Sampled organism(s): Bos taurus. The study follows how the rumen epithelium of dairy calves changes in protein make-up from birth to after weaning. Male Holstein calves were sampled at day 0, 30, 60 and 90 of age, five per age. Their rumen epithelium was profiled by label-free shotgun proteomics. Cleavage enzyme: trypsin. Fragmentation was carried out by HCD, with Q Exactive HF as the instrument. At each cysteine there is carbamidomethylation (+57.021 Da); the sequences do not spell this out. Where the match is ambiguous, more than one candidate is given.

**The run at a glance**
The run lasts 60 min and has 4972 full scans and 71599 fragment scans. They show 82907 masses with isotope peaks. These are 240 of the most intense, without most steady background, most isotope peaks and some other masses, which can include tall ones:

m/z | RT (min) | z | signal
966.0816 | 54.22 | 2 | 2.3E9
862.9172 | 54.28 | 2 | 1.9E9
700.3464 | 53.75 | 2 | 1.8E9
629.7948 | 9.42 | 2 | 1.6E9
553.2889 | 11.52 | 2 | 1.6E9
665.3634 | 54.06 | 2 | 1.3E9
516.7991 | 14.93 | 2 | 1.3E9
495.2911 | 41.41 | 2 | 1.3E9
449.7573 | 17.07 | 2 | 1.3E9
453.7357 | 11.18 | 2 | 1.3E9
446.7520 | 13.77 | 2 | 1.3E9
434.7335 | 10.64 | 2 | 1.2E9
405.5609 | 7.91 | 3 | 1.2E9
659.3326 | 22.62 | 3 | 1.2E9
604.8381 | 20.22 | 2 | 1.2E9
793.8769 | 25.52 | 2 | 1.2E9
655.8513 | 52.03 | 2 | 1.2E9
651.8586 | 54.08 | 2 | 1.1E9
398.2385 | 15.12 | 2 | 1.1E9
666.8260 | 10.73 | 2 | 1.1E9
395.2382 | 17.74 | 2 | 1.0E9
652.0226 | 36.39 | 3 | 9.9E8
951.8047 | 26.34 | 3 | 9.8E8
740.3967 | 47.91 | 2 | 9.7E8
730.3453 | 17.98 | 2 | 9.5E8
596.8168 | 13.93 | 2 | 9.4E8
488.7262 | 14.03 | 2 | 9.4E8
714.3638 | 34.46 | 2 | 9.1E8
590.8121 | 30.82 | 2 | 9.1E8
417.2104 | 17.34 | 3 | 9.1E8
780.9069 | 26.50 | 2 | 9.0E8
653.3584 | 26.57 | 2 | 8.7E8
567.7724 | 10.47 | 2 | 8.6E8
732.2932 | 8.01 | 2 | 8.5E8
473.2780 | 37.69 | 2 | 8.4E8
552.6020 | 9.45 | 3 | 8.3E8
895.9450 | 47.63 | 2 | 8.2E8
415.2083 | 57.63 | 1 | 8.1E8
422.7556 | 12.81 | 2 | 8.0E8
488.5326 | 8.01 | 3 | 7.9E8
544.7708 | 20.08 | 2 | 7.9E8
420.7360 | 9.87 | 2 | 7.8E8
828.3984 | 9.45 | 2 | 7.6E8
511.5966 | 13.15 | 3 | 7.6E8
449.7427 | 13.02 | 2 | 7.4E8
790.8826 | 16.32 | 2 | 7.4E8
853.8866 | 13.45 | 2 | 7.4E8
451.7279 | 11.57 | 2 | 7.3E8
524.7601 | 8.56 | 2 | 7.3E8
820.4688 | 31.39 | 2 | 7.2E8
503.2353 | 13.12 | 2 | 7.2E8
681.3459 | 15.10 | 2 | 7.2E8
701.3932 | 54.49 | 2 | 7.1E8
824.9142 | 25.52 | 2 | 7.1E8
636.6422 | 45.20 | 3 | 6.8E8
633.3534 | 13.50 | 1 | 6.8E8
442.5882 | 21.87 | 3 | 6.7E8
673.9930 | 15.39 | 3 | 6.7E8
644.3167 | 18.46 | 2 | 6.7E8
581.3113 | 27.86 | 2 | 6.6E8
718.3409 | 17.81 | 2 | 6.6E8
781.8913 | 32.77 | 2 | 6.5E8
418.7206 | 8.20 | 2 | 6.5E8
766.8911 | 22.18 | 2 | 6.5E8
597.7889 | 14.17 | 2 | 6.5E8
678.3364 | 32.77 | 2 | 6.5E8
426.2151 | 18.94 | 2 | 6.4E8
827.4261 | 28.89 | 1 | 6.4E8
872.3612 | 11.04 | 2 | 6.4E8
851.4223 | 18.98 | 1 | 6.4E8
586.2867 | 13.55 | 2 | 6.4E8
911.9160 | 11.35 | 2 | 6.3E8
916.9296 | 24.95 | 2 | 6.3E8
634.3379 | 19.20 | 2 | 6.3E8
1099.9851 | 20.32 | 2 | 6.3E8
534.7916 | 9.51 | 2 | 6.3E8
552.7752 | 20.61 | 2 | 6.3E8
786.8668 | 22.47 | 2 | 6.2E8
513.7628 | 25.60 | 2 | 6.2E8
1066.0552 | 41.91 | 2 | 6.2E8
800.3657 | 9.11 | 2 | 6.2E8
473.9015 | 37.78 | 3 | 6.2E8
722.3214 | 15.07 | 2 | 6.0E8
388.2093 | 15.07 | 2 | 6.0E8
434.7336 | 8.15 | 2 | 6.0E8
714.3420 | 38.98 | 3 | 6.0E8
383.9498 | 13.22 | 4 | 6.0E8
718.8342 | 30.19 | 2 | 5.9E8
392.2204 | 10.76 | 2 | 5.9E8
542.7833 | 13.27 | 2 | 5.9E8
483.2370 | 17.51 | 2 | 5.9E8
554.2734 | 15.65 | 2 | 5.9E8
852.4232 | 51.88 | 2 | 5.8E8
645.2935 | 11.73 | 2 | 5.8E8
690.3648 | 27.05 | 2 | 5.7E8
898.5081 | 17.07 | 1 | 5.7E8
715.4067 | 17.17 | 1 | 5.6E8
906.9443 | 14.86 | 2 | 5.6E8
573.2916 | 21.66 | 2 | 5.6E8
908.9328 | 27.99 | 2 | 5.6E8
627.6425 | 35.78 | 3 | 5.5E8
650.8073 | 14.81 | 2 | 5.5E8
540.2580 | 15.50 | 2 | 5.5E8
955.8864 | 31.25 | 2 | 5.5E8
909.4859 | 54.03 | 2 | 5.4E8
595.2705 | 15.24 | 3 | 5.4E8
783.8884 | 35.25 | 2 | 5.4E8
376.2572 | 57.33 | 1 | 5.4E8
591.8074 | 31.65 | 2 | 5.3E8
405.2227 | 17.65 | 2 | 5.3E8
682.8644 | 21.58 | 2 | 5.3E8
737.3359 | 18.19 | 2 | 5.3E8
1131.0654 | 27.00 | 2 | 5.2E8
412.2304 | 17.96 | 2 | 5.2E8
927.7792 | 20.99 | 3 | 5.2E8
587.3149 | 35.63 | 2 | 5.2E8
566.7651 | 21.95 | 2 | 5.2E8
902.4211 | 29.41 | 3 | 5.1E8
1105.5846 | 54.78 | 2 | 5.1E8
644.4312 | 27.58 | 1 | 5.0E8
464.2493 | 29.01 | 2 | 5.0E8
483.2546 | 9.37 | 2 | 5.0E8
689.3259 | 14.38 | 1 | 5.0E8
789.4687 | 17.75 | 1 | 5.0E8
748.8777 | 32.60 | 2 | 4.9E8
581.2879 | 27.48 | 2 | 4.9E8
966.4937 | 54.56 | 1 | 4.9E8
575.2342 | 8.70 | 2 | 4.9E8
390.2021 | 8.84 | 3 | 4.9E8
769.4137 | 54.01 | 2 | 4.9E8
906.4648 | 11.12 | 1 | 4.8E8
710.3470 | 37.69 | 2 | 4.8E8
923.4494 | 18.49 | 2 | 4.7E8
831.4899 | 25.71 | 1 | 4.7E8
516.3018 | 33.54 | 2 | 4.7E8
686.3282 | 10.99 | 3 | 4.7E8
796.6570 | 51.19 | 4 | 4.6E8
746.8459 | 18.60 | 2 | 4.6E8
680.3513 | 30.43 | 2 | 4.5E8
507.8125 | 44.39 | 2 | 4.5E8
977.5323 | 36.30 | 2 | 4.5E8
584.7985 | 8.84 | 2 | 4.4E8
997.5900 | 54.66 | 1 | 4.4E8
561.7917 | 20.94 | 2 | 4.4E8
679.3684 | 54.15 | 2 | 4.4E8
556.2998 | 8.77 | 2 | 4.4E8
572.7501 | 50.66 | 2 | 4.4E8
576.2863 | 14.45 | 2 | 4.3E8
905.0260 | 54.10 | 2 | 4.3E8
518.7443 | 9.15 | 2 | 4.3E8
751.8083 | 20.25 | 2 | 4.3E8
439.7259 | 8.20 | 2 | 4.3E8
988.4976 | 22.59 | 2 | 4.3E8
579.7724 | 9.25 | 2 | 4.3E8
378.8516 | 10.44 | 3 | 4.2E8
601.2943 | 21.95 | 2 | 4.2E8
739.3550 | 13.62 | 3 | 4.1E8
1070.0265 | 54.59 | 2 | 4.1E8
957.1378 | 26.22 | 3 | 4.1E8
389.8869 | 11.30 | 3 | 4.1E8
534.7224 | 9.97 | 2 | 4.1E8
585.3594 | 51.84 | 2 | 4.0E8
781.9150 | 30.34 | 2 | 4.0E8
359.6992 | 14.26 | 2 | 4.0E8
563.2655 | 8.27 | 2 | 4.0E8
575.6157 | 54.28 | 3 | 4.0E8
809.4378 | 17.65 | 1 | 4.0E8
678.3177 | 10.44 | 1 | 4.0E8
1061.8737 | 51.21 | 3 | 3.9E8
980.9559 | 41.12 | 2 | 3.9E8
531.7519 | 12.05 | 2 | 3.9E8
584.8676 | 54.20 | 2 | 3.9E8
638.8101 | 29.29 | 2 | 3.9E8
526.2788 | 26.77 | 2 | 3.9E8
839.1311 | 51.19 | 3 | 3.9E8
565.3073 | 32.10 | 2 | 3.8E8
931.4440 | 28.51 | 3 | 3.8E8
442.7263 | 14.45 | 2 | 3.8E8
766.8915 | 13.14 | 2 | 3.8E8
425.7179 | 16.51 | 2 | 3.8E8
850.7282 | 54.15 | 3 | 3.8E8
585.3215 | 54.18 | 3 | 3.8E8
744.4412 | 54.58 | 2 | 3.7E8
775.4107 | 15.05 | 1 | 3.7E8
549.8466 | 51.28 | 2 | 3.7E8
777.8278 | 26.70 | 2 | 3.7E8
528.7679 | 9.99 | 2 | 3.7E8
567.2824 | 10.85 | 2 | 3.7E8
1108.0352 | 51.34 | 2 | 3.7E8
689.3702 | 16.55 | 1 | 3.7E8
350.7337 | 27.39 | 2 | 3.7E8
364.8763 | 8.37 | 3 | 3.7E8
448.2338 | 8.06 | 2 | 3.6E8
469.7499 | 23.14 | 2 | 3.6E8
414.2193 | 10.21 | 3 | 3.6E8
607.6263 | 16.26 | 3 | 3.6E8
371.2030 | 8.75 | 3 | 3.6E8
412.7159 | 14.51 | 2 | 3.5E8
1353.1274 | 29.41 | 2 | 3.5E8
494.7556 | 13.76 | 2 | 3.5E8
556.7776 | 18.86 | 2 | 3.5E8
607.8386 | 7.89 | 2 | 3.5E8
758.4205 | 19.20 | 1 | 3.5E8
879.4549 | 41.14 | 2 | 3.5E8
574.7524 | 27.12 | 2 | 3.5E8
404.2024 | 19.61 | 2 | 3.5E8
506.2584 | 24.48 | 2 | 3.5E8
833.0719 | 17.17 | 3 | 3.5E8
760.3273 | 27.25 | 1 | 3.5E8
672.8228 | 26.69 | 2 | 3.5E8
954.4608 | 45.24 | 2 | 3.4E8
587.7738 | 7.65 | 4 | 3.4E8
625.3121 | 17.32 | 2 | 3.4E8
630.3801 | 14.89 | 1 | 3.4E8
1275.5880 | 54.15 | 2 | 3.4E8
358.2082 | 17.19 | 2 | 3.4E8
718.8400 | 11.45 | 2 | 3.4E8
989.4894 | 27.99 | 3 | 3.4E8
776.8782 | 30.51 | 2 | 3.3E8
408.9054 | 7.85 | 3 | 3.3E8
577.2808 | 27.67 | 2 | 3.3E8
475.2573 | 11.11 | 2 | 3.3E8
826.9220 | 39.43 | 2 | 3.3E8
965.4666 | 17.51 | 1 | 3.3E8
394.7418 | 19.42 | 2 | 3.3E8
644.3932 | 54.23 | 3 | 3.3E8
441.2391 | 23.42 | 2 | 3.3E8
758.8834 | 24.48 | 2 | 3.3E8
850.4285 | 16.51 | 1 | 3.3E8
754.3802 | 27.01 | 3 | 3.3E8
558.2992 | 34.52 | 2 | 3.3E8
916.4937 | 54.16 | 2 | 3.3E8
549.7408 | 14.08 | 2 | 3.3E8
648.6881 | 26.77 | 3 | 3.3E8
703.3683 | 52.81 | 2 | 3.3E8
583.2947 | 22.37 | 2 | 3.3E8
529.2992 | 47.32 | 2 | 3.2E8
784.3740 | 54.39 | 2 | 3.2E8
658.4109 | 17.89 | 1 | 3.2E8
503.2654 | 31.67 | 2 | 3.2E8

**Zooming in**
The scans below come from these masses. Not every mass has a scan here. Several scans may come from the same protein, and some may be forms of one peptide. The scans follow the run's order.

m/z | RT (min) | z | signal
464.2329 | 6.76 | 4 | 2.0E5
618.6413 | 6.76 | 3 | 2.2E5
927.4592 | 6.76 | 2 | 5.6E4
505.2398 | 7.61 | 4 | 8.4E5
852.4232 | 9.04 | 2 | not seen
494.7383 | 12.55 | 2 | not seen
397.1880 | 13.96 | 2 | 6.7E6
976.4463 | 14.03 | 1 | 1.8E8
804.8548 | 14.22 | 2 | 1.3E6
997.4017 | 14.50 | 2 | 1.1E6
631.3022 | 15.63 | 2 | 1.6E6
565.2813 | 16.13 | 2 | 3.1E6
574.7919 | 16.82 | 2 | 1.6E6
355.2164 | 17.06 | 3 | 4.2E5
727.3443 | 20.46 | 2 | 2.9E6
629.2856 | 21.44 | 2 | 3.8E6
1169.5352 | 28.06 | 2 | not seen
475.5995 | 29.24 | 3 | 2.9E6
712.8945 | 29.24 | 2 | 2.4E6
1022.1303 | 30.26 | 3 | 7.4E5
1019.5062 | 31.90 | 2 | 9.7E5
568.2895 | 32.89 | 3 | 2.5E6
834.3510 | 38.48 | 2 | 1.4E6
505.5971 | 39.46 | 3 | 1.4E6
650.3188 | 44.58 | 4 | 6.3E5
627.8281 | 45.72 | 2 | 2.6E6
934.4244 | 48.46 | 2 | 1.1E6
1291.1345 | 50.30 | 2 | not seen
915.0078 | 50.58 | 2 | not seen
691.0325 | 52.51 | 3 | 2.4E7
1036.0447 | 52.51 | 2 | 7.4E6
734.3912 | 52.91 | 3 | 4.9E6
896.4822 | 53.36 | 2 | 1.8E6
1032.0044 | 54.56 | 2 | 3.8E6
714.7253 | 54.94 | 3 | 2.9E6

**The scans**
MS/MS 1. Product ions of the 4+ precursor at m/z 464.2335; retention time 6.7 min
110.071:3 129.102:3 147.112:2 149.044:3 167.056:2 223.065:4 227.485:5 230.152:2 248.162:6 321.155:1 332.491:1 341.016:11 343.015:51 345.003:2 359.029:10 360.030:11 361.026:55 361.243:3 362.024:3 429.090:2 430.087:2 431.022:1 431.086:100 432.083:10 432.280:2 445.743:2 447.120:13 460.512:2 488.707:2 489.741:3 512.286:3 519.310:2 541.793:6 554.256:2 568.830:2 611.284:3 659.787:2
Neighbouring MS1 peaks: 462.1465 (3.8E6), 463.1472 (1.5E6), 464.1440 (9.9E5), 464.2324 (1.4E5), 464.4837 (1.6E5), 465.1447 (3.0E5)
Ions assigned: 147.112 [y1 +K] | 248.162 [y2 +T] | 361.243 [y3 +I] | 432.280 [y4 +A] | 519.310 [y5 +S] | 489.741 [b8++] | 554.256 [b9++ +E] | 611.284 [b10++ +N] | 129.102 [y1-H2O] | 230.152 [y2-H2O] | 659.787 [b11-NH3++] | 110.071 [imm H]
Peptide call: KRPEQHSDENNSAITK
Confidence: probable, 90%
Protein: CCAAT/enhancer-binding protein zeta (CEBPZ, F1MHM7)

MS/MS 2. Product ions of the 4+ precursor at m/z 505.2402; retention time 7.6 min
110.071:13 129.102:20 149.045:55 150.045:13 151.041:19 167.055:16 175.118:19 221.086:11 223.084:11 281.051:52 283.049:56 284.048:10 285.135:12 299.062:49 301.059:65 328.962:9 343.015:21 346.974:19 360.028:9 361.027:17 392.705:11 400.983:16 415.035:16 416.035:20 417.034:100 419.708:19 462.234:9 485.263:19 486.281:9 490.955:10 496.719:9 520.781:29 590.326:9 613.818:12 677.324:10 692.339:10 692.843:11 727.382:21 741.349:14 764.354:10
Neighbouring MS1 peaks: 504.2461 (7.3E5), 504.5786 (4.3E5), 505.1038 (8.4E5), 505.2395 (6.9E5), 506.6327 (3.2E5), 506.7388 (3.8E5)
Ions assigned: 175.118 [y1 +R] | 677.324 [y6] | 764.354 [y7 +S] | 110.071 [imm H]
Peptide call: KAESSLKEDEHSTEGNTR
Confidence: uncertain, 60%
Protein: SPARC-like protein 1 (SPARCL1, Q3SYW7), if the peptide is right

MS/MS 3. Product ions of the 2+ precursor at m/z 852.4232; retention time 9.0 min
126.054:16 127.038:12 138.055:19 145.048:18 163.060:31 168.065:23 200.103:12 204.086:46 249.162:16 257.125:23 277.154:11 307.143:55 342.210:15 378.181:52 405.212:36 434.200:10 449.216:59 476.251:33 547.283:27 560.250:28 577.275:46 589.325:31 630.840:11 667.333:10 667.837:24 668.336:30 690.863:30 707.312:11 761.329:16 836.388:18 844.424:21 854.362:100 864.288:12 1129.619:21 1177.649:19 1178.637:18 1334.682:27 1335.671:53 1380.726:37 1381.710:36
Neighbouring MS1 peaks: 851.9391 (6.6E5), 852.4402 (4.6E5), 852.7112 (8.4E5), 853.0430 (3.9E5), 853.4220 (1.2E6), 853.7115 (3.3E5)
Ions assigned: -
Peptide call: no reliable match

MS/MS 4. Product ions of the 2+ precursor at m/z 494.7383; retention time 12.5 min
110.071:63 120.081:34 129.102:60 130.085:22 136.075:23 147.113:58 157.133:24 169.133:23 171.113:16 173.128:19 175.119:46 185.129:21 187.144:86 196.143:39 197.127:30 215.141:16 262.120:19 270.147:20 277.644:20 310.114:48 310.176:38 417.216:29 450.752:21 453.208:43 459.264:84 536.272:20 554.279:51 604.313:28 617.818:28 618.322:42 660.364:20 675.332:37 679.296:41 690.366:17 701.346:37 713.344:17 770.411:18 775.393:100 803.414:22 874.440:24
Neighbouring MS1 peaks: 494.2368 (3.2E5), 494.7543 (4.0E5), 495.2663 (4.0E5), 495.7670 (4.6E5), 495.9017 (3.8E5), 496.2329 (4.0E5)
Ions assigned: -
Peptide call: not identified

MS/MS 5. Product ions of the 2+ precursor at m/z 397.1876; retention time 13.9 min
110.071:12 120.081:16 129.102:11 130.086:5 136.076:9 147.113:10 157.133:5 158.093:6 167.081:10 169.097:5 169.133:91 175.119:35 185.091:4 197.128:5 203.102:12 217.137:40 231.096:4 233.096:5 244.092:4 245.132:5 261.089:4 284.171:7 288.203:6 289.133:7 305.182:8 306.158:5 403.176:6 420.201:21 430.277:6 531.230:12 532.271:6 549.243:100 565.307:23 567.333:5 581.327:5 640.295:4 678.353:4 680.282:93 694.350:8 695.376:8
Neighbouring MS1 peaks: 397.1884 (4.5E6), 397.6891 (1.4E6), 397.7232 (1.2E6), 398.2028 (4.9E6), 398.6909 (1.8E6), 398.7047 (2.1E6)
Ions assigned: 147.113 [y1 +K] | 305.182 [y3 +AS] | 420.201 [y4 +D] | 549.243 [y5 +E] | 129.102 [y1-H2O] | 130.086 [y1-NH3] | 403.176 [y4-NH3] | 531.230 [y5-H2O]
Peptide call: KDEDASK isolated at M+1
Confidence: favoured, 75%
Other contenders: MLEGGMR [outside chance, 10%]
Protein: Sperm associated antigen 17 (SPAG17, E1BA36), if the peptide is right

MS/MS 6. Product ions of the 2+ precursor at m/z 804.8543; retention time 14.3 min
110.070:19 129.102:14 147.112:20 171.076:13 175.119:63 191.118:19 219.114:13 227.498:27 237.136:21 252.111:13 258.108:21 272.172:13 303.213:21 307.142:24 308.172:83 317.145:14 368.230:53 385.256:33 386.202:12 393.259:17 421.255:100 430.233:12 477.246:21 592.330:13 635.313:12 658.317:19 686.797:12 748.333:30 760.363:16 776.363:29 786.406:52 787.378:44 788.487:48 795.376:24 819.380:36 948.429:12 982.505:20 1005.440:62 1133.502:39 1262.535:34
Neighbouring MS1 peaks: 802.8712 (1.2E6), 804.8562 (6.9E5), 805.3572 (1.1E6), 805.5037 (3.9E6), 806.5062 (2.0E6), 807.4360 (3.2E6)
Ions assigned: 175.119 [y1 +R] | 272.172 [y2 +P] | 748.333 [y7] | 819.380 [y8 +A] | 948.429 [y9 +E] | 1005.440 [y10 +G] | 1133.502 [y11 +Q] | 1262.535 [y12 +E] | 219.114 [b2 +AF] | 686.797 [y13-H2O++] | 191.118 [a2] | 258.108 [internal-GEA]
Peptide call: AFQEQGEAGCASTPR
Confidence: secure, 99%
Protein: protein-serine/threonine phosphatase (SSH3, A6QLP9)

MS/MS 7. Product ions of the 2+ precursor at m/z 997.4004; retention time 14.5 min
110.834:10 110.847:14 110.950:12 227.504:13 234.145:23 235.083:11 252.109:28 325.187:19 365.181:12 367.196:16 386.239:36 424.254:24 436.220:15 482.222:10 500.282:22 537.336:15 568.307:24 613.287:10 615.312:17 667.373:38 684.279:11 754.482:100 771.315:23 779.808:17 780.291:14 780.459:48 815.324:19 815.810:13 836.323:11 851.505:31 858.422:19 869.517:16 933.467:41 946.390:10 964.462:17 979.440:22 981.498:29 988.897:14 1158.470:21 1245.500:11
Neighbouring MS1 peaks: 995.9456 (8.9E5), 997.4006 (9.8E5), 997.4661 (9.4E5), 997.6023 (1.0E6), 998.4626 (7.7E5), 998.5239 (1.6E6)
Ions assigned: 234.145 [y2 +SK] | 365.181 [y3 +M] | 436.220 [y4 +A] | 946.390 [y8] | 1158.470 [y10 +PD] | 1245.500 [y11 +S] | 252.109 [b2 +NH] | 836.323 [b8] | 779.808 [b14++] | 815.324 [b15++ +A] | 235.083 [b2-NH3] | 988.897 [precursor-NH3++]
Peptide call: NHGESSHSPDMSYEAMSK
Confidence: probable, 90%
Protein: sn-1-specific diacylglycerol lipase ABHD11 (ABHD11, Q3SZ73)

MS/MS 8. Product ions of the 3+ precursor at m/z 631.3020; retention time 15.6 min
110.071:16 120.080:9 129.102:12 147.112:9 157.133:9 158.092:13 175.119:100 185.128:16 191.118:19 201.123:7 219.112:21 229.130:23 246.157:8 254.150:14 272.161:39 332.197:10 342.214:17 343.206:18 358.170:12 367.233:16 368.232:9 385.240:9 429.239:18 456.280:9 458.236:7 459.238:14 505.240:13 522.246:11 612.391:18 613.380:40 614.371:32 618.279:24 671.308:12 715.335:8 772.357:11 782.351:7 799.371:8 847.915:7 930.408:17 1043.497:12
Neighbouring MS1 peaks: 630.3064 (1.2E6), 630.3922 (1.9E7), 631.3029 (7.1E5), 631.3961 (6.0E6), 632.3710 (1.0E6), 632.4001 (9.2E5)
Ions assigned: 147.112 [y1 +K] | 930.408 [b8] | 1043.497 [b9 +L] | 129.102 [y1-H2O] | 459.238 [y4-NH3] | 229.130 [a2]
Peptide call: QQNDELTTLADDAQ[Deamidated]SLK isolated at M+1
Confidence: outside chance, 15%
Other contenders: QQN[Deamidated]DELTTLADDAQSLK isolated at M+1 [outside chance, 15%]; QQNDELTTLADDAQSLK isolated at M+2 [outside chance, 5%]
Protein: Hook microtubule tethering protein 3 (HOOK3, A0A3Q1LF92), if the peptide is right

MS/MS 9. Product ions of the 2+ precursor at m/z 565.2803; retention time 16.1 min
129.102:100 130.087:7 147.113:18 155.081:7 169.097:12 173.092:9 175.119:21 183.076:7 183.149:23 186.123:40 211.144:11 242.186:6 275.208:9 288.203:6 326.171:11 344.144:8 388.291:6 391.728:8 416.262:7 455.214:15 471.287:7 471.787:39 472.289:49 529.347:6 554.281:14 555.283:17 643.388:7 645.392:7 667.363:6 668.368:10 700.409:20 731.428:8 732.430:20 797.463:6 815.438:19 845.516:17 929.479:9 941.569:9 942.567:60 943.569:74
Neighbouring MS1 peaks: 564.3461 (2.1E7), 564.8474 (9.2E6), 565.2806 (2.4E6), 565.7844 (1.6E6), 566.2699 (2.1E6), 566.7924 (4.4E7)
Ions assigned: 175.119 [y1 +R] | 288.203 [y2 +L] | 416.262 [y3 +Q] | 529.347 [y4 +L] | 643.388 [y5 +N] | 700.409 [y6 +G] | 815.438 [y7 +N[Deamidated]] | 929.479 [y8 +N] | 183.076 [b2-H2O] | 173.092 [a2]
Peptide call: EANN[Deamidated]GNLQLR
Confidence: secure, 99%
Protein: Lupus La protein homolog (SSB, P10881)

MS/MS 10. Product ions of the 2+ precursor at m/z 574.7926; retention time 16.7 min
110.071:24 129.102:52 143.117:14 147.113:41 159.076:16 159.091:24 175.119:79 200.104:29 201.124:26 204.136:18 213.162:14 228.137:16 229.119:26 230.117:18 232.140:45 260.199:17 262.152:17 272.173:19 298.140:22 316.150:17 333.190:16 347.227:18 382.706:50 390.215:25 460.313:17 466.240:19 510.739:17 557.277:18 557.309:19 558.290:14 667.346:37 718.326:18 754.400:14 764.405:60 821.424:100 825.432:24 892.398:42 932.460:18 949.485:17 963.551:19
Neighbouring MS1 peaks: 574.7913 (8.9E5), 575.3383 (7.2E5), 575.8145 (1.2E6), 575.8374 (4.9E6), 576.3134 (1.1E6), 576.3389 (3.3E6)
Ions assigned: 175.119 [y1 +R] | 232.140 [y2 +G] | 333.190 [y3 +T] | 892.398 [y10] | 129.102 [a2]
Peptide call: VGVGEGGTGTTGR isolated at M+1
Confidence: uncertain, 40%
Other contenders: GPKRDEQYR [outside chance, 10%]
Protein: Ubiquinol-cytochrome c reductase complex assembly factor 1 (UQCC1, A0AAA9RTE2), if the peptide is right

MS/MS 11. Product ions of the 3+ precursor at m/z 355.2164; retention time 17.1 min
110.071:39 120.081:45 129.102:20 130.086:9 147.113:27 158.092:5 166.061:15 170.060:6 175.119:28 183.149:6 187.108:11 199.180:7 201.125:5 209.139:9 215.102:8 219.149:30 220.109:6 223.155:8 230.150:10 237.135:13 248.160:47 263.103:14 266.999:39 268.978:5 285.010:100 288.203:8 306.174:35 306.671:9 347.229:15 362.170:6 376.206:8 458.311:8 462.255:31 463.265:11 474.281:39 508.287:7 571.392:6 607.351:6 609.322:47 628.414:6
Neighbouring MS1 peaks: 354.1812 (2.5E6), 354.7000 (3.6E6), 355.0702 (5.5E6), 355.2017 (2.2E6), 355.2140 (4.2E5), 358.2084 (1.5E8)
Ions assigned: 175.119 [y1 +R] | 288.203 [y2 +L] | 628.414 [y5 +QLV] | 158.092 [y1-NH3] | 110.071 [imm H]
Peptide call: LANHQLVLR
Confidence: probable, 90%
Protein: Acyl-CoA dehydrogenase family member 10 (LOC511425, A0AAA9TJ26)

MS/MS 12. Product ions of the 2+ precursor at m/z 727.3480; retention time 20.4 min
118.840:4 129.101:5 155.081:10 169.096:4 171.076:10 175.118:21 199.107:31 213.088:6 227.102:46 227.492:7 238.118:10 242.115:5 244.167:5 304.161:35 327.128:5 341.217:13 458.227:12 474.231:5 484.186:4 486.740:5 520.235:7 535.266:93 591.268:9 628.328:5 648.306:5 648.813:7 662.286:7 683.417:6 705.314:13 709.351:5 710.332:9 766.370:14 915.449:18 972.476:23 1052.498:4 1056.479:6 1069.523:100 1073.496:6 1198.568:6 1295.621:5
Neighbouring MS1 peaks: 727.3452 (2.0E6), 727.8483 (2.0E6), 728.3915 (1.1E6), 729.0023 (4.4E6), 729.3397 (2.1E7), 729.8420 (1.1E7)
Ions assigned: 175.118 [y1 +R] | 304.161 [y2 +E] | 520.235 [y4 +TD] | 591.268 [y5 +A] | 705.314 [y6 +N] | 915.449 [y8 +PL] | 458.227 [y8++] | 972.476 [y9 +G] | 486.740 [y9++] | 1069.523 [y10 +P] | 535.266 [y10++] | 1198.568 [y11 +E] | 1295.621 [y12 +P] | 1052.498 [y10-NH3] | 238.118 [b3-H2O] | 155.081 [internal-PG] | 199.107 [internal-TP] | 227.102 [internal-PE]
Peptide call: GTPEPGPLNATDER
Confidence: secure, 99%
Protein: Aspartyl aminopeptidase (DNPEP, Q2HJH1)

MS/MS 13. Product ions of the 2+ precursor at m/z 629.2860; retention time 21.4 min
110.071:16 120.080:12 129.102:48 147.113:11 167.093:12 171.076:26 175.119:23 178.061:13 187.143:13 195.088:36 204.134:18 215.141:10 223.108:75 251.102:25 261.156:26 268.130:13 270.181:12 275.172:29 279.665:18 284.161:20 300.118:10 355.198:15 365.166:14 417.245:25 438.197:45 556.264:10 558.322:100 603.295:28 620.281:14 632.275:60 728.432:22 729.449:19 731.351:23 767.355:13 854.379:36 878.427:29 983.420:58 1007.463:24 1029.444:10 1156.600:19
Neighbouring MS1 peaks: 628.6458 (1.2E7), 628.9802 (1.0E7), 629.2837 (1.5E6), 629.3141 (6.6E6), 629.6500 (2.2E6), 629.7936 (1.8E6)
Ions assigned: 175.119 [y1 +R] | 603.295 [y5] | 731.351 [y6 +Q] | 878.427 [y7 +F] | 1007.463 [y8 +E] | 251.102 [b2 +SY] | 223.108 [a2] | 620.281 [precursor-H2O++] | 110.071 [imm H] | 120.080 [imm F]
Peptide call: SYEFQGSHFR
Confidence: secure, 99%
Protein: Dipeptidyl peptidase 3 (DPP3, A0AAA9T7D8)

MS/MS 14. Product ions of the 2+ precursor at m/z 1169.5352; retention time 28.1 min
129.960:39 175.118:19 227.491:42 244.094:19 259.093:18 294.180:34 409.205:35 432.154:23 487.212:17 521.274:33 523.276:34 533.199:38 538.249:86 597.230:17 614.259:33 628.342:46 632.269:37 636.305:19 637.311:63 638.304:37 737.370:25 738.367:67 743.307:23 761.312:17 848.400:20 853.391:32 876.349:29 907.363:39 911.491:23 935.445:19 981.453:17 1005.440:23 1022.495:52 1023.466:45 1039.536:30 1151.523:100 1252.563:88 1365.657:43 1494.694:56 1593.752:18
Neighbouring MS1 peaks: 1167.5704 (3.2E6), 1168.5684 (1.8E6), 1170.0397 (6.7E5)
Ions assigned: 175.118 [y1 +R] | 848.400 [y8] | 935.445 [y9 +S] | 1022.495 [y10 +S] | 1151.523 [y11 +E] | 1252.563 [y12 +T] | 1365.657 [y13 +I] | 1494.694 [y14 +E] | 1593.752 [y15 +V] | 259.093 [b2 +EE] | 1005.440 [y10-NH3]
Peptide call: EEVGTNDVEITESSGTEGTEVR
Confidence: probable, 90%
Protein: non-specific serine/threonine protein kinase (SLK, G3X696)

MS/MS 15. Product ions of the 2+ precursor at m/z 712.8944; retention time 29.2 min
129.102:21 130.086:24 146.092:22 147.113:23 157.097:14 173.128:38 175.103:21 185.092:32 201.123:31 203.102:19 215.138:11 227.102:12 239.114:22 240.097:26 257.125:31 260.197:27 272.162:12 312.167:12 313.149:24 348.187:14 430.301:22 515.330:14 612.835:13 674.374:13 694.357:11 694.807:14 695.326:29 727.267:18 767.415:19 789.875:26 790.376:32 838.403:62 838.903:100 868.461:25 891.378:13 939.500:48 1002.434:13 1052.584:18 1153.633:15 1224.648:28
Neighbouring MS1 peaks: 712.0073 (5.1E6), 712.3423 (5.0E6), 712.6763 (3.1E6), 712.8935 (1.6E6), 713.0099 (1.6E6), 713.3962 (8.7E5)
Ions assigned: 515.330 [y5] | 767.415 [y7 +HD] | 868.461 [y8 +T] | 939.500 [y9 +A] | 1052.584 [y10 +I] | 1153.633 [y11 +T] | 612.835 [y12++ +A] | 201.123 [b2 +TV] | 272.162 [b3 +A] | 173.128 [a2]
Peptide call: TVATIATHDLGAVR
Confidence: secure, 99%
Protein: Leucine-rich repeat-containing protein 47 (LRRC47, A6QR01)

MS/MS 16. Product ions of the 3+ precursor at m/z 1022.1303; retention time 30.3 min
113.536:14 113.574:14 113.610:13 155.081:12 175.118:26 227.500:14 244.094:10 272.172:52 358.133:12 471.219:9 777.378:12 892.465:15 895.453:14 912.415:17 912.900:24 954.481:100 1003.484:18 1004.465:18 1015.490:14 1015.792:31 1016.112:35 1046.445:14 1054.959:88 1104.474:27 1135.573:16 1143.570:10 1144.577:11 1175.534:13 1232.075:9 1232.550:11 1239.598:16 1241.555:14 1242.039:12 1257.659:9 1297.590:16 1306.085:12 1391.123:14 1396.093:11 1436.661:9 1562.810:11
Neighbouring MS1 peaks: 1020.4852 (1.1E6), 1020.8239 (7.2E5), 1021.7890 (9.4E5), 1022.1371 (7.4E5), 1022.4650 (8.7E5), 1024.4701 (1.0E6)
Ions assigned: 1104.474 [y9] | 1232.550 [y10 +K] | 1175.534 [y20++] | 1232.075 [y21++ +I] | 1297.590 [y22++ +M] | 244.094 [b2 +EN] | 358.133 [b3 +N] | 471.219 [b4 +I] | 1016.112 [precursor-H2O+++]
Peptide call: ENNIMITSETNTEQNLKPEEETDQEK
Confidence: probable, 90%
Protein: non-specific serine/threonine protein kinase (SLK, G3X696)

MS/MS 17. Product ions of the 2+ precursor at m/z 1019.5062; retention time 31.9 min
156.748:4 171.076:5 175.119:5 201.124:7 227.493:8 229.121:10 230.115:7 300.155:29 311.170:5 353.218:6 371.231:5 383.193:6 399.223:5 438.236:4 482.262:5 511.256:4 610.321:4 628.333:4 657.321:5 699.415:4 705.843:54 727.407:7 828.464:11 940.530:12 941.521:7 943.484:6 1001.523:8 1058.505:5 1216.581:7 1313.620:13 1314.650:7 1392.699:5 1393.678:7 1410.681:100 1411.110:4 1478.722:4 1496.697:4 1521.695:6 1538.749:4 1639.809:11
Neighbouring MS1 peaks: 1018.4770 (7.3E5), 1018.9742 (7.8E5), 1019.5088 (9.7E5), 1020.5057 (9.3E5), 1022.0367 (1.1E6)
Ions assigned: 175.119 [y1 +R] | 727.407 [y6] | 828.464 [y7 +T] | 943.484 [y8 +D] | 1058.505 [y9 +D] | 1216.581 [y11 +SA] | 1313.620 [y12 +P] | 657.321 [y12++] | 1410.681 [y13 +P] | 705.843 [y13++] | 1538.749 [y14 +Q] | 1639.809 [y15 +T] | 229.121 [b2 +VE] | 300.155 [b3 +A] | 399.223 [b4 +V] | 628.333 [b6 +TQ] | 1392.699 [y13-H2O] | 1393.678 [y13-NH3] | 1521.695 [y14-NH3] | 482.262 [b5-H2O] | 610.321 [b6-H2O] | 201.124 [a2] | 371.231 [a4] | 230.115 [internal-TQ]
Peptide call: VEAVTQPPSADDTPEVLNR
Confidence: secure, 99%
Protein: Phosphatidate cytidylyltransferase 2 (CDS2, A0JNC1)

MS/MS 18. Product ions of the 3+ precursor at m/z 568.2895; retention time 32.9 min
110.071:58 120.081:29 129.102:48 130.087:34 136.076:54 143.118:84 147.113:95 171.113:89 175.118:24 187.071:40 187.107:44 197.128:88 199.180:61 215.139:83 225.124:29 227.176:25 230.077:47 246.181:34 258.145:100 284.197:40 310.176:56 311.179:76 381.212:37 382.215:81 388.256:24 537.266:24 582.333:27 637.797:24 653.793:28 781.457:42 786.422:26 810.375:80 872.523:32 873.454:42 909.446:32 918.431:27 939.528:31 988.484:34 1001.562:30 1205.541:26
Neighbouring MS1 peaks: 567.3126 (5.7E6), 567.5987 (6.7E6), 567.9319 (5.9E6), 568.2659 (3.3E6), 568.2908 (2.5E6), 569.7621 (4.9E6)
Ions assigned: 147.113 [y1 +K] | 388.256 [y4 +GLA] | 582.333 [y6 +GH] | 786.422 [y8 +GF] | 873.454 [y9 +S] | 988.484 [y10 +D] | 1205.541 [y12 +GC] | 653.793 [y13++ +T] | 171.113 [b2 +AV] | 284.197 [b3 +L] | 129.102 [y1-H2O] | 130.087 [y1-NH3] | 143.118 [a2] | 110.071 [imm H] | 120.081 [imm F]
Peptide call: AVLITGCDSGFGHGLAK
Confidence: secure, 99%
Protein: 17-beta hydroxysteroid dehydrogenase 2 (HSD17B2, Q0PHW6)

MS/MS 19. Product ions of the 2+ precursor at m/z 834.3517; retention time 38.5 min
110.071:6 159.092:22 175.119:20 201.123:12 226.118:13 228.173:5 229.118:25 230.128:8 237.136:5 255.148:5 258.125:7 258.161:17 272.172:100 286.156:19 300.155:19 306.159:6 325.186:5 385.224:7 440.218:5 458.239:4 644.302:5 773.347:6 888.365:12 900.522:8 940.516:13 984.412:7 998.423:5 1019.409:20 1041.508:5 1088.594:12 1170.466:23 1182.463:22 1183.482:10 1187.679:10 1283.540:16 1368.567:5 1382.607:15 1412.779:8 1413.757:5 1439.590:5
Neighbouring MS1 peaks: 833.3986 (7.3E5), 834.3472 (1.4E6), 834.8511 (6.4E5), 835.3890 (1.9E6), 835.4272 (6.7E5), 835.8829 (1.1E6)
Ions assigned: 175.119 [y1 +R] | 272.172 [y2 +P] | 644.302 [y6] | 773.347 [y7 +E] | 888.365 [y8 +D] | 1019.409 [y9 +M] | 1182.463 [y10 +Y] | 1439.590 [y12 +AW] | 229.118 [b2 +VE] | 300.155 [b3 +A] | 255.148 [y2-NH3] | 201.123 [a2] | 230.128 [internal-AW-CO] | 258.125 [internal-AW] | 159.092 [imm W]
Peptide call: VEAWYMDEAADDPR
Confidence: secure, 99%
Protein: Acireductone dioxygenase (ADI1, Q3ZBL1)

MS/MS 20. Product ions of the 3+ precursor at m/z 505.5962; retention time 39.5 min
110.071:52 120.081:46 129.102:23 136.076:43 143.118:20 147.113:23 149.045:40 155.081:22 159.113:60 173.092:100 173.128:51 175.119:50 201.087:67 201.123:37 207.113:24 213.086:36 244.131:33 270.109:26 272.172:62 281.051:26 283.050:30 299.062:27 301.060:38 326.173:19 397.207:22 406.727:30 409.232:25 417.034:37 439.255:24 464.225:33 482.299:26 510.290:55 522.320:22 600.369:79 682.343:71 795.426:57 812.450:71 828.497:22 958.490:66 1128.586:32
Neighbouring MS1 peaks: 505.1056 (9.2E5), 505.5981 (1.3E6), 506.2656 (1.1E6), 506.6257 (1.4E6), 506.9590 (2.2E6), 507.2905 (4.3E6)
Ions assigned: 175.119 [y1 +R] | 272.172 [y2 +P] | 409.232 [y3 +H] | 522.320 [y4 +L] | 682.343 [y5 +C] | 795.426 [y6 +L] | 958.490 [y7 +Y] | 1128.586 [y9 +GL] | 201.087 [b2 +AE] | 270.109 [b3-H2O] | 173.092 [a2] | 244.131 [internal-SVG] | 110.071 [imm H] | 136.076 [imm Y]
Peptide call: AESVGLYLCLHPR
Confidence: secure, 99%
Protein: Dipeptidyl peptidase 3 (DPP3, A0AAA9T7D8)

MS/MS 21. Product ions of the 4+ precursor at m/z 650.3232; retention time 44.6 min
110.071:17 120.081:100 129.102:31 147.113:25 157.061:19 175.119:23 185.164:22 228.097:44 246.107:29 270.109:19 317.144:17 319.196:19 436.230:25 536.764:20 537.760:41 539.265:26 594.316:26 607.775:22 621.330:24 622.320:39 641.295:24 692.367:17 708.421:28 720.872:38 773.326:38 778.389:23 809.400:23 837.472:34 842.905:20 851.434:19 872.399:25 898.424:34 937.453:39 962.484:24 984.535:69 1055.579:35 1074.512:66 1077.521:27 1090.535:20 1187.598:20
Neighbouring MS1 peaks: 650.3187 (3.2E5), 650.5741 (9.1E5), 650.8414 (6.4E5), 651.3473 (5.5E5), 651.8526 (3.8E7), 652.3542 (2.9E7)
Ions assigned: 175.119 [y1 +R] | 436.230 [y4 +GGF] | 809.400 [y7 +EMI] | 937.453 [y8 +Q] | 1074.512 [y9 +H] | 537.760 [y9++] | 1187.598 [y10 +I] | 692.367 [y12++ +PV] | 720.872 [y13++ +G] | 778.389 [y14++ +D] | 842.905 [y15++ +E] | 898.424 [y16-NH3++] | 120.081 [b2-H2O++] | 621.330 [b6-H2O] | 622.320 [b6-NH3] | 270.109 [internal-PDG] | 110.071 [imm H]
Peptide call: QKPDGIFQEDGPVIHQEMIGGFR
Confidence: probable, 90%
Protein: Complement C3 (C3, Q2UVX4)

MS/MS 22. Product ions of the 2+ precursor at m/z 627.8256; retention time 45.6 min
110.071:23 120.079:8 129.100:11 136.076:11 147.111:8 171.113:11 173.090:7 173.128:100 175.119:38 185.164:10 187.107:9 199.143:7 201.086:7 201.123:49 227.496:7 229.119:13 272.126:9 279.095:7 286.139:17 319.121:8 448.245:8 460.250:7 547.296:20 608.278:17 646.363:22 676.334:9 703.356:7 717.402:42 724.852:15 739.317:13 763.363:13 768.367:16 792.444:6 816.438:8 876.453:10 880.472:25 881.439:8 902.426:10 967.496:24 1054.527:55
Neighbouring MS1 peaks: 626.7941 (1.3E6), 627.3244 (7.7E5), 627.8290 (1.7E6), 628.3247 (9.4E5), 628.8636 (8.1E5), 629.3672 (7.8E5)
Ions assigned: 175.119 [y1 +R] | 547.296 [y4 +SWV] | 646.363 [y5 +V] | 717.402 [y6 +A] | 880.472 [y7 +Y] | 967.496 [y8 +S] | 1054.527 [y9 +S] | 201.123 [b2 +SL] | 173.128 [a2] | 171.113 [internal-AV] | 187.107 [internal-VS] | 136.076 [imm Y]
Peptide call: SLSSYAVSWVR
Confidence: secure, 99%
Protein: Ig-like domain-containing protein (LOC104968484, G3N188)

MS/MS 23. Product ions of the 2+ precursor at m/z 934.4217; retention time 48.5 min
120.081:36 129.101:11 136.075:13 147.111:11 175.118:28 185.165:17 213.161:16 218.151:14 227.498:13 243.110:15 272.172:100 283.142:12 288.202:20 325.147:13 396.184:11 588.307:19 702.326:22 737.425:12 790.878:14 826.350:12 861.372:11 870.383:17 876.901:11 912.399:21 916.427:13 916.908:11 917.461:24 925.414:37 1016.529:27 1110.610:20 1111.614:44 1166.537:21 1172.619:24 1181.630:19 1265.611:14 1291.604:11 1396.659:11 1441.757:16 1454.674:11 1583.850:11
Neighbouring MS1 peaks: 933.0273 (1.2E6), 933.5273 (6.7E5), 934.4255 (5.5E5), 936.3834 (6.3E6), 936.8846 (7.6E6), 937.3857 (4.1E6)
Ions assigned: 147.111 [y1 +K] | 218.151 [y2 +A] | 1291.604 [y10] | 1454.674 [y11 +Y] | 243.110 [b2 +QN] | 325.147 [b3-NH3] | 396.184 [b4-NH3] | 136.075 [imm Y]
Peptide call: QNVAYEYLCHLEEAK isolated at M+1
Confidence: outside chance, 20%
Other contenders: QN[Deamidated]VAYEYLCHLEEAK [outside chance, 20%]; Q[Deamidated]NVAYEYLCHLEEAK [outside chance, 5%]
Protein: Ras GTPase-activating-like protein IQGAP1 (IQGAP1, A0A3Q1MIB0), if the peptide is right

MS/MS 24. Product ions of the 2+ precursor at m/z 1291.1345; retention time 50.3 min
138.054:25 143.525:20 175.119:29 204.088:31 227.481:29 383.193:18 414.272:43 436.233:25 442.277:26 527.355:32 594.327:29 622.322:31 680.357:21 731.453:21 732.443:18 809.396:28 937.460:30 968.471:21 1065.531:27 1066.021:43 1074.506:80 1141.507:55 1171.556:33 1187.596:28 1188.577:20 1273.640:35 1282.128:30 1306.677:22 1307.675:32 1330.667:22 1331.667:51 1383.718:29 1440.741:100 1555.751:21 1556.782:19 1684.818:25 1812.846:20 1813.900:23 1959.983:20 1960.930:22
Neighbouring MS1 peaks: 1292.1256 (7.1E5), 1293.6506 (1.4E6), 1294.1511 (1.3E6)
Relative to scan 21, this peptide measures about 17.01 Da lighter. Shared peaks include scan 21's y1, y4, y7, y8, y9 and y10.
Ions assigned: 175.119 [y1 +R] | 436.233 [y4 +GGF] | 680.357 [y6 +MI] | 809.396 [y7 +E] | 937.460 [y8 +Q] | 1074.506 [y9 +H] | 1187.596 [y10 +I] | 1383.718 [y12 +PV] | 1440.741 [y13 +G] | 1555.751 [y14 +D] | 1684.818 [y15 +E] | 1812.846 [y16 +Q] | 1065.531 [y19++ +GIF] | 1171.556 [y21++ +PD] | 622.322 [b6] | 1141.507 [b10] | 594.327 [a6] | 1282.128 [precursor-H2O++] | 383.193 [internal-PDGI]
Peptide call: [Gln->pyro-Glu]-QKPDGIFQEDGPVIHQEMIGGFR
Confidence: secure, 99%
Protein: Complement C3 (C3, Q2UVX4)

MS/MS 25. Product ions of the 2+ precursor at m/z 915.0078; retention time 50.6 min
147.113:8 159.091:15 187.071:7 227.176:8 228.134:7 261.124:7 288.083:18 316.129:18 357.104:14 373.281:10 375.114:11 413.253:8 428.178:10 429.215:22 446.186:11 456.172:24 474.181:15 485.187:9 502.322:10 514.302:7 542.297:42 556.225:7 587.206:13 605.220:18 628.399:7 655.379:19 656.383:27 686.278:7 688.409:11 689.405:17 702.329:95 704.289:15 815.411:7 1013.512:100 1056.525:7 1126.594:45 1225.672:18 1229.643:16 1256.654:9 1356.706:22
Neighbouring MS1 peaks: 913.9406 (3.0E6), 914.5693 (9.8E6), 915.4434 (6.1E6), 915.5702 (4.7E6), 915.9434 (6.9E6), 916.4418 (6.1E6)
Ions assigned: -
Peptide call: no reliable match

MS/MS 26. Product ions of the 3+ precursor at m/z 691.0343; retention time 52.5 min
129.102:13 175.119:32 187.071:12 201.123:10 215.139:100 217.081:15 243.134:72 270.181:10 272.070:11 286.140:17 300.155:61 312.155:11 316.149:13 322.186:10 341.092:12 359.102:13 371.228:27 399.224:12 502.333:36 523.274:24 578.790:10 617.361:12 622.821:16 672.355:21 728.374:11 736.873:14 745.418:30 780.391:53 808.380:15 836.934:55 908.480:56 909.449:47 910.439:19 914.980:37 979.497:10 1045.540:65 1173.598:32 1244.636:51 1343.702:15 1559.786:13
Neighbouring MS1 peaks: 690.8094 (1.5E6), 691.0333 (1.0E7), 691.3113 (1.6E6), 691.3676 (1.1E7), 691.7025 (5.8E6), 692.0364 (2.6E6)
Ions assigned: 175.119 [y1 +R] | 502.333 [y4 +TLI] | 617.361 [y5 +D] | 745.418 [y6 +Q] | 908.480 [y7 +Y] | 1045.540 [y8 +H] | 523.274 [y8++] | 1173.598 [y9 +Q] | 1244.636 [y10 +A] | 622.821 [y10++] | 1343.702 [y11 +V] | 672.355 [y11++] | 736.873 [y12++ +E] | 1559.786 [y13 +S] | 780.391 [y13++] | 836.934 [y14++ +L] | 914.980 [y16++ +GV] | 979.497 [y17++ +E] | 243.134 [b2 +LE] | 300.155 [b3 +G] | 399.224 [b4 +V] | 728.374 [b7 +LSE] | 578.790 [y9-NH3++] | 215.139 [a2] | 371.228 [a4] | 187.071 [internal-EG] | 201.123 [internal-LS] | 217.081 [internal-SE] | 270.181 [internal-GVL] | 286.140 [internal-EGV] | 316.149 [internal-SEV]
Peptide call: LEGVLSEVAQHYQDTLIR
Confidence: secure, 99%
Protein: Ras GTPase-activating-like protein IQGAP1 (IQGAP1, A0A3Q1MIB0)

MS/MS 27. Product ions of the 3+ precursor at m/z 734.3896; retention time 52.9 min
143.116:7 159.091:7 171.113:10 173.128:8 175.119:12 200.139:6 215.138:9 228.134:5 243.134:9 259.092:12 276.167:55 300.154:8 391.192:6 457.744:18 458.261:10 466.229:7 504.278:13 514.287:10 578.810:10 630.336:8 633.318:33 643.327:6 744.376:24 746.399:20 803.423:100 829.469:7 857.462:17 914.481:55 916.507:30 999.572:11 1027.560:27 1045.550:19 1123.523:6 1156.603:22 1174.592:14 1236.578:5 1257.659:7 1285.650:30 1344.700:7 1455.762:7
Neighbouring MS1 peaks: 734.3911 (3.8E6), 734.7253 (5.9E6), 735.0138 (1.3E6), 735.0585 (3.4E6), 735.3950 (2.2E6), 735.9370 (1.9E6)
Ions assigned: 175.119 [y1 +R] | 276.167 [y2 +T] | 391.192 [y3 +D] | 504.278 [y4 +L] | 633.318 [y5 +E] | 746.399 [y6 +I] | 803.423 [y7 +G] | 916.507 [y8 +L] | 1045.550 [y9 +E] | 1174.592 [y10 +E] | 1344.700 [y12 +GL] | 630.336 [b5] | 744.376 [b6 +N] | 857.462 [b7 +L] | 914.481 [b8 +G] | 457.744 [b8++] | 1027.560 [b9 +L] | 514.287 [b9++] | 1156.603 [b10 +E] | 578.810 [b10++] | 1285.650 [b11 +E] | 643.327 [b11++] | 1455.762 [b13 +LG] | 829.469 [a7] | 999.572 [a9] | 1257.659 [a11] | 171.113 [internal-LG] | 200.139 [internal-NL-CO] | 215.138 [internal-LE-CO] | 228.134 [internal-NL] | 243.134 [internal-LE] | 259.092 [internal-EE] | 300.154 [internal-GLE]
Peptide call: RPFTQNLGLEELGIELDTR
Confidence: secure, 99%
Protein: Dihydrolipoyl dehydrogenase, mitochondrial (DLD, F1N206)

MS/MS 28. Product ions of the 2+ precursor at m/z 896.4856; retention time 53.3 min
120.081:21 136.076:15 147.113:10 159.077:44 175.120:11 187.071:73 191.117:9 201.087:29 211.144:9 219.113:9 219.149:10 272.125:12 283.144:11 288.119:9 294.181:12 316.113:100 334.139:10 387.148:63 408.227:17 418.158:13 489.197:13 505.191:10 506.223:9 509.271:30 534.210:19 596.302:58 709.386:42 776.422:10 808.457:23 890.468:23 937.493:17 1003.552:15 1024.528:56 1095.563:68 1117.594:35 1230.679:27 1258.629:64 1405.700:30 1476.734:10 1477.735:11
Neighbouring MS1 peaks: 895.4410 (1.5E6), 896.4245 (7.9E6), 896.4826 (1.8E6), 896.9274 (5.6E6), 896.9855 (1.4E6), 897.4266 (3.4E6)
Ions assigned: 175.120 [y1 +R] | 776.422 [y7] | 890.468 [y8 +N] | 1003.552 [y9 +L] | 1117.594 [y10 +N] | 1230.679 [y11 +L] | 219.149 [a2] | 120.081 [imm F]
Peptide call: VFDSLLNLNSTLQATR
Confidence: probable, 90%
Protein: Claudin-1 (CLDN1, Q6L708)
Probably co-isolated: DAEAFYASEVLSTNFK, 2+, precursor 896.43. Ions: 147.113 [y1] | 187.071 [b2] | 294.181 [y2] | 316.113 [b3] | 387.148 [b4] | 408.227 [y3] | 509.271 [y4] | 596.302 [y5] | 709.386 [y6] | 808.457 [y7] | 937.493 [y8] | 1024.528 [y9] | 1095.563 [y10] | 1258.629 [y11] | 1405.700 [y12] | 1476.734 [y13]

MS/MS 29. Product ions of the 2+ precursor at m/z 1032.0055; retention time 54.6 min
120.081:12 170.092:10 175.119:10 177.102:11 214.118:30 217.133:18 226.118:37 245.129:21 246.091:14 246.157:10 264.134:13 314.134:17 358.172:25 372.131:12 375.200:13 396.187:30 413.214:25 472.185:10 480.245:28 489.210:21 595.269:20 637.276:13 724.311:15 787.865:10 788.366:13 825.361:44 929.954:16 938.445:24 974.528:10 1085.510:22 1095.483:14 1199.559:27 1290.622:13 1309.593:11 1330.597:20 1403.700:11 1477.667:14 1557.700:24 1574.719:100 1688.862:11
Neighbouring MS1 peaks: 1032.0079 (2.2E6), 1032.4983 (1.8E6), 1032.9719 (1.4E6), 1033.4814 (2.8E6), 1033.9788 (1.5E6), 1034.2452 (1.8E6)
Ions assigned: 1290.622 [y10] | 1403.700 [y11 +L] | 929.954 [y16++] | 177.102 [a2] | 120.081 [imm F]
Peptide call: GFPTDAALDDIKEWLEDK
Confidence: uncertain, 60%
Protein: Lupus La protein homolog (SSB, P10881), if the peptide is right

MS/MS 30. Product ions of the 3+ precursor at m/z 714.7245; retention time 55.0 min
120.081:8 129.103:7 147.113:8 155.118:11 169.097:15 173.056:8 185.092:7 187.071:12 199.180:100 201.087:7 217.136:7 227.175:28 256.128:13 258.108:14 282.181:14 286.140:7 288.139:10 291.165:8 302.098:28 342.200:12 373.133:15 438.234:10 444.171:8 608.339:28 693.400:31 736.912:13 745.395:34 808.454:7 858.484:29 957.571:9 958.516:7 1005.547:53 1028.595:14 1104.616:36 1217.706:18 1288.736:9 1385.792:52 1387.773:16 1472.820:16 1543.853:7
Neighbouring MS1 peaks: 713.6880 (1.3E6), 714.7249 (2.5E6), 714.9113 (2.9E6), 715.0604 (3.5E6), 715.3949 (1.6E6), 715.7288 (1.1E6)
Ions assigned: 147.113 [y1 +K] | 291.165 [y3 +GS] | 438.234 [y4 +F] | 608.339 [y6 +GL] | 745.395 [y7 +H] | 858.484 [y8 +L] | 1005.547 [y9 +F] | 1104.616 [y10 +V] | 1217.706 [y11 +L] | 1288.736 [y12 +A] | 1385.792 [y13 +P] | 693.400 [y13++] | 1472.820 [y14 +S] | 736.912 [y14++] | 1543.853 [y15 +A] | 227.175 [b2 +LL] | 342.200 [b3 +D] | 129.103 [y1-H2O] | 199.180 [a2] | 169.097 [internal-PA] | 173.056 [internal-DG] | 185.092 [internal-SP] | 187.071 [internal-GE] | 201.087 [internal-EA] | 256.128 [internal-ASP] | 258.108 [internal-GEA] | 282.181 [internal-PAL] | 286.140 [internal-LDG] | 302.098 [internal-DGE] | 373.133 [internal-DGEA] | 120.081 [imm F]
Peptide call: LLDGEAASPALVFLHGLFGSK
Confidence: secure, 99%
Protein: sn-1-specific diacylglycerol lipase ABHD11 (ABHD11, Q3SZ73)

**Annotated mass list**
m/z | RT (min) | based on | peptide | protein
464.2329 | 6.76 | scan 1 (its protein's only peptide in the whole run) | KRPEQHSDENNSAITK | CEBPZ (rests on one peptide)
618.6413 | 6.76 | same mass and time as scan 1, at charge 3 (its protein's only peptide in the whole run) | KRPEQHSDENNSAITK | CEBPZ (rests on one peptide)
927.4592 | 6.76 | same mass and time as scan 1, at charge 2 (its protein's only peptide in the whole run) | KRPEQHSDENNSAITK | CEBPZ (rests on one peptide)
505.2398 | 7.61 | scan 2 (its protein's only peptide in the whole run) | KAESSLKEDEHSTEGNTR (uncertain) | SPARCL1, if the peptide is right (rests on one peptide)
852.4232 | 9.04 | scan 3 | unknown | -
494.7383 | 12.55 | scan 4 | unknown | -
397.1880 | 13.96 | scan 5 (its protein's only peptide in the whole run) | KDEDASK isolated at M+1 (uncertain) | SPAG17, if the peptide is right (rests on one peptide)
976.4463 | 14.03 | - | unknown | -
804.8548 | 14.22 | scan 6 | AFQEQGEAGCASTPR | SSH3
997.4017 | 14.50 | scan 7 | NHGESSHSPDMSYEAMSK | ABHD11
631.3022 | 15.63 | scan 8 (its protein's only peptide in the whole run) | QQNDELTTLADDAQ[Deamidated]SLK isolated at M+1 (only a guess) | HOOK3, if the peptide is right (rests on one peptide)
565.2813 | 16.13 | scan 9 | EANN[Deamidated]GNLQLR | SSB
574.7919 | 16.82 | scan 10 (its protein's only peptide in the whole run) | VGVGEGGTGTTGR isolated at M+1 (only a guess) | UQCC1, if the peptide is right (rests on one peptide)
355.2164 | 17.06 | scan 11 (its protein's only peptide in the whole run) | LANHQLVLR | Acyl-CoA dehydrogenase family member 10 (A0AAA9TJ26) (rests on one peptide)
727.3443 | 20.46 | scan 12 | GTPEPGPLNATDER | DNPEP
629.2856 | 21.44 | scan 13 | SYEFQGSHFR | DPP3
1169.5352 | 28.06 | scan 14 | EEVGTNDVEITESSGTEGTEVR | SLK
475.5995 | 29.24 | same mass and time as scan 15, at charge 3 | TVATIATHDLGAVR | LRRC47
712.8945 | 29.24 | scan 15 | TVATIATHDLGAVR | LRRC47
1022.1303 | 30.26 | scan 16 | ENNIMITSETNTEQNLKPEEETDQEK | SLK
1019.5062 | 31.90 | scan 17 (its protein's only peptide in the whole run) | VEAVTQPPSADDTPEVLNR | CDS2 (rests on one peptide)
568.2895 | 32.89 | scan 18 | AVLITGCDSGFGHGLAK | HSD17B2
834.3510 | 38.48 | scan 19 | VEAWYMDEAADDPR | ADI1
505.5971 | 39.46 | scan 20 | AESVGLYLCLHPR | DPP3
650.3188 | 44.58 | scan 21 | QKPDGIFQEDGPVIHQEMIGGFR | C3
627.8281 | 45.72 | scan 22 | SLSSYAVSWVR | Ig-like domain-containing protein (G3N188)
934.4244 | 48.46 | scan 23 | QNVAYEYLCHLEEAK isolated at M+1 (only a guess) | IQGAP1, if the peptide is right
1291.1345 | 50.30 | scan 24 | [Gln->pyro-Glu]-QKPDGIFQEDGPVIHQEMIGGFR | C3
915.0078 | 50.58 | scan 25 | unknown | -
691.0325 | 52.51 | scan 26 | LEGVLSEVAQHYQDTLIR | IQGAP1
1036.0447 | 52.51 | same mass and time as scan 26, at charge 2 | LEGVLSEVAQHYQDTLIR | IQGAP1
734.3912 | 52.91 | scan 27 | RPFTQNLGLEELGIELDTR | DLD
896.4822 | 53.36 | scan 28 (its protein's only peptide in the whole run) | VFDSLLNLNSTLQATR | CLDN1 (rests on one peptide)
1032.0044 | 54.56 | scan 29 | GFPTDAALDDIKEWLEDK (uncertain) | SSB, if the peptide is right
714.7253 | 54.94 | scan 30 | LLDGEAASPALVFLHGLFGSK | ABHD11

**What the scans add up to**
- Scans 7 and 30: 2 peptides of sn-1-specific diacylglycerol lipase ABHD11 (ABHD11, Q3SZ73). These scans cover residues 47-67 and 92-109 of its 303 residues.
- Scans 13 and 20: 2 peptides of Dipeptidyl peptidase 3 (DPP3, A0AAA9T7D8). These scans cover residues 256-265 and 531-543 of its 750 residues.
- Scans 14 and 16: 2 peptides of non-specific serine/threonine protein kinase (SLK, G3X696). These scans cover residues 453-478 and 637-658 of its 1240 residues.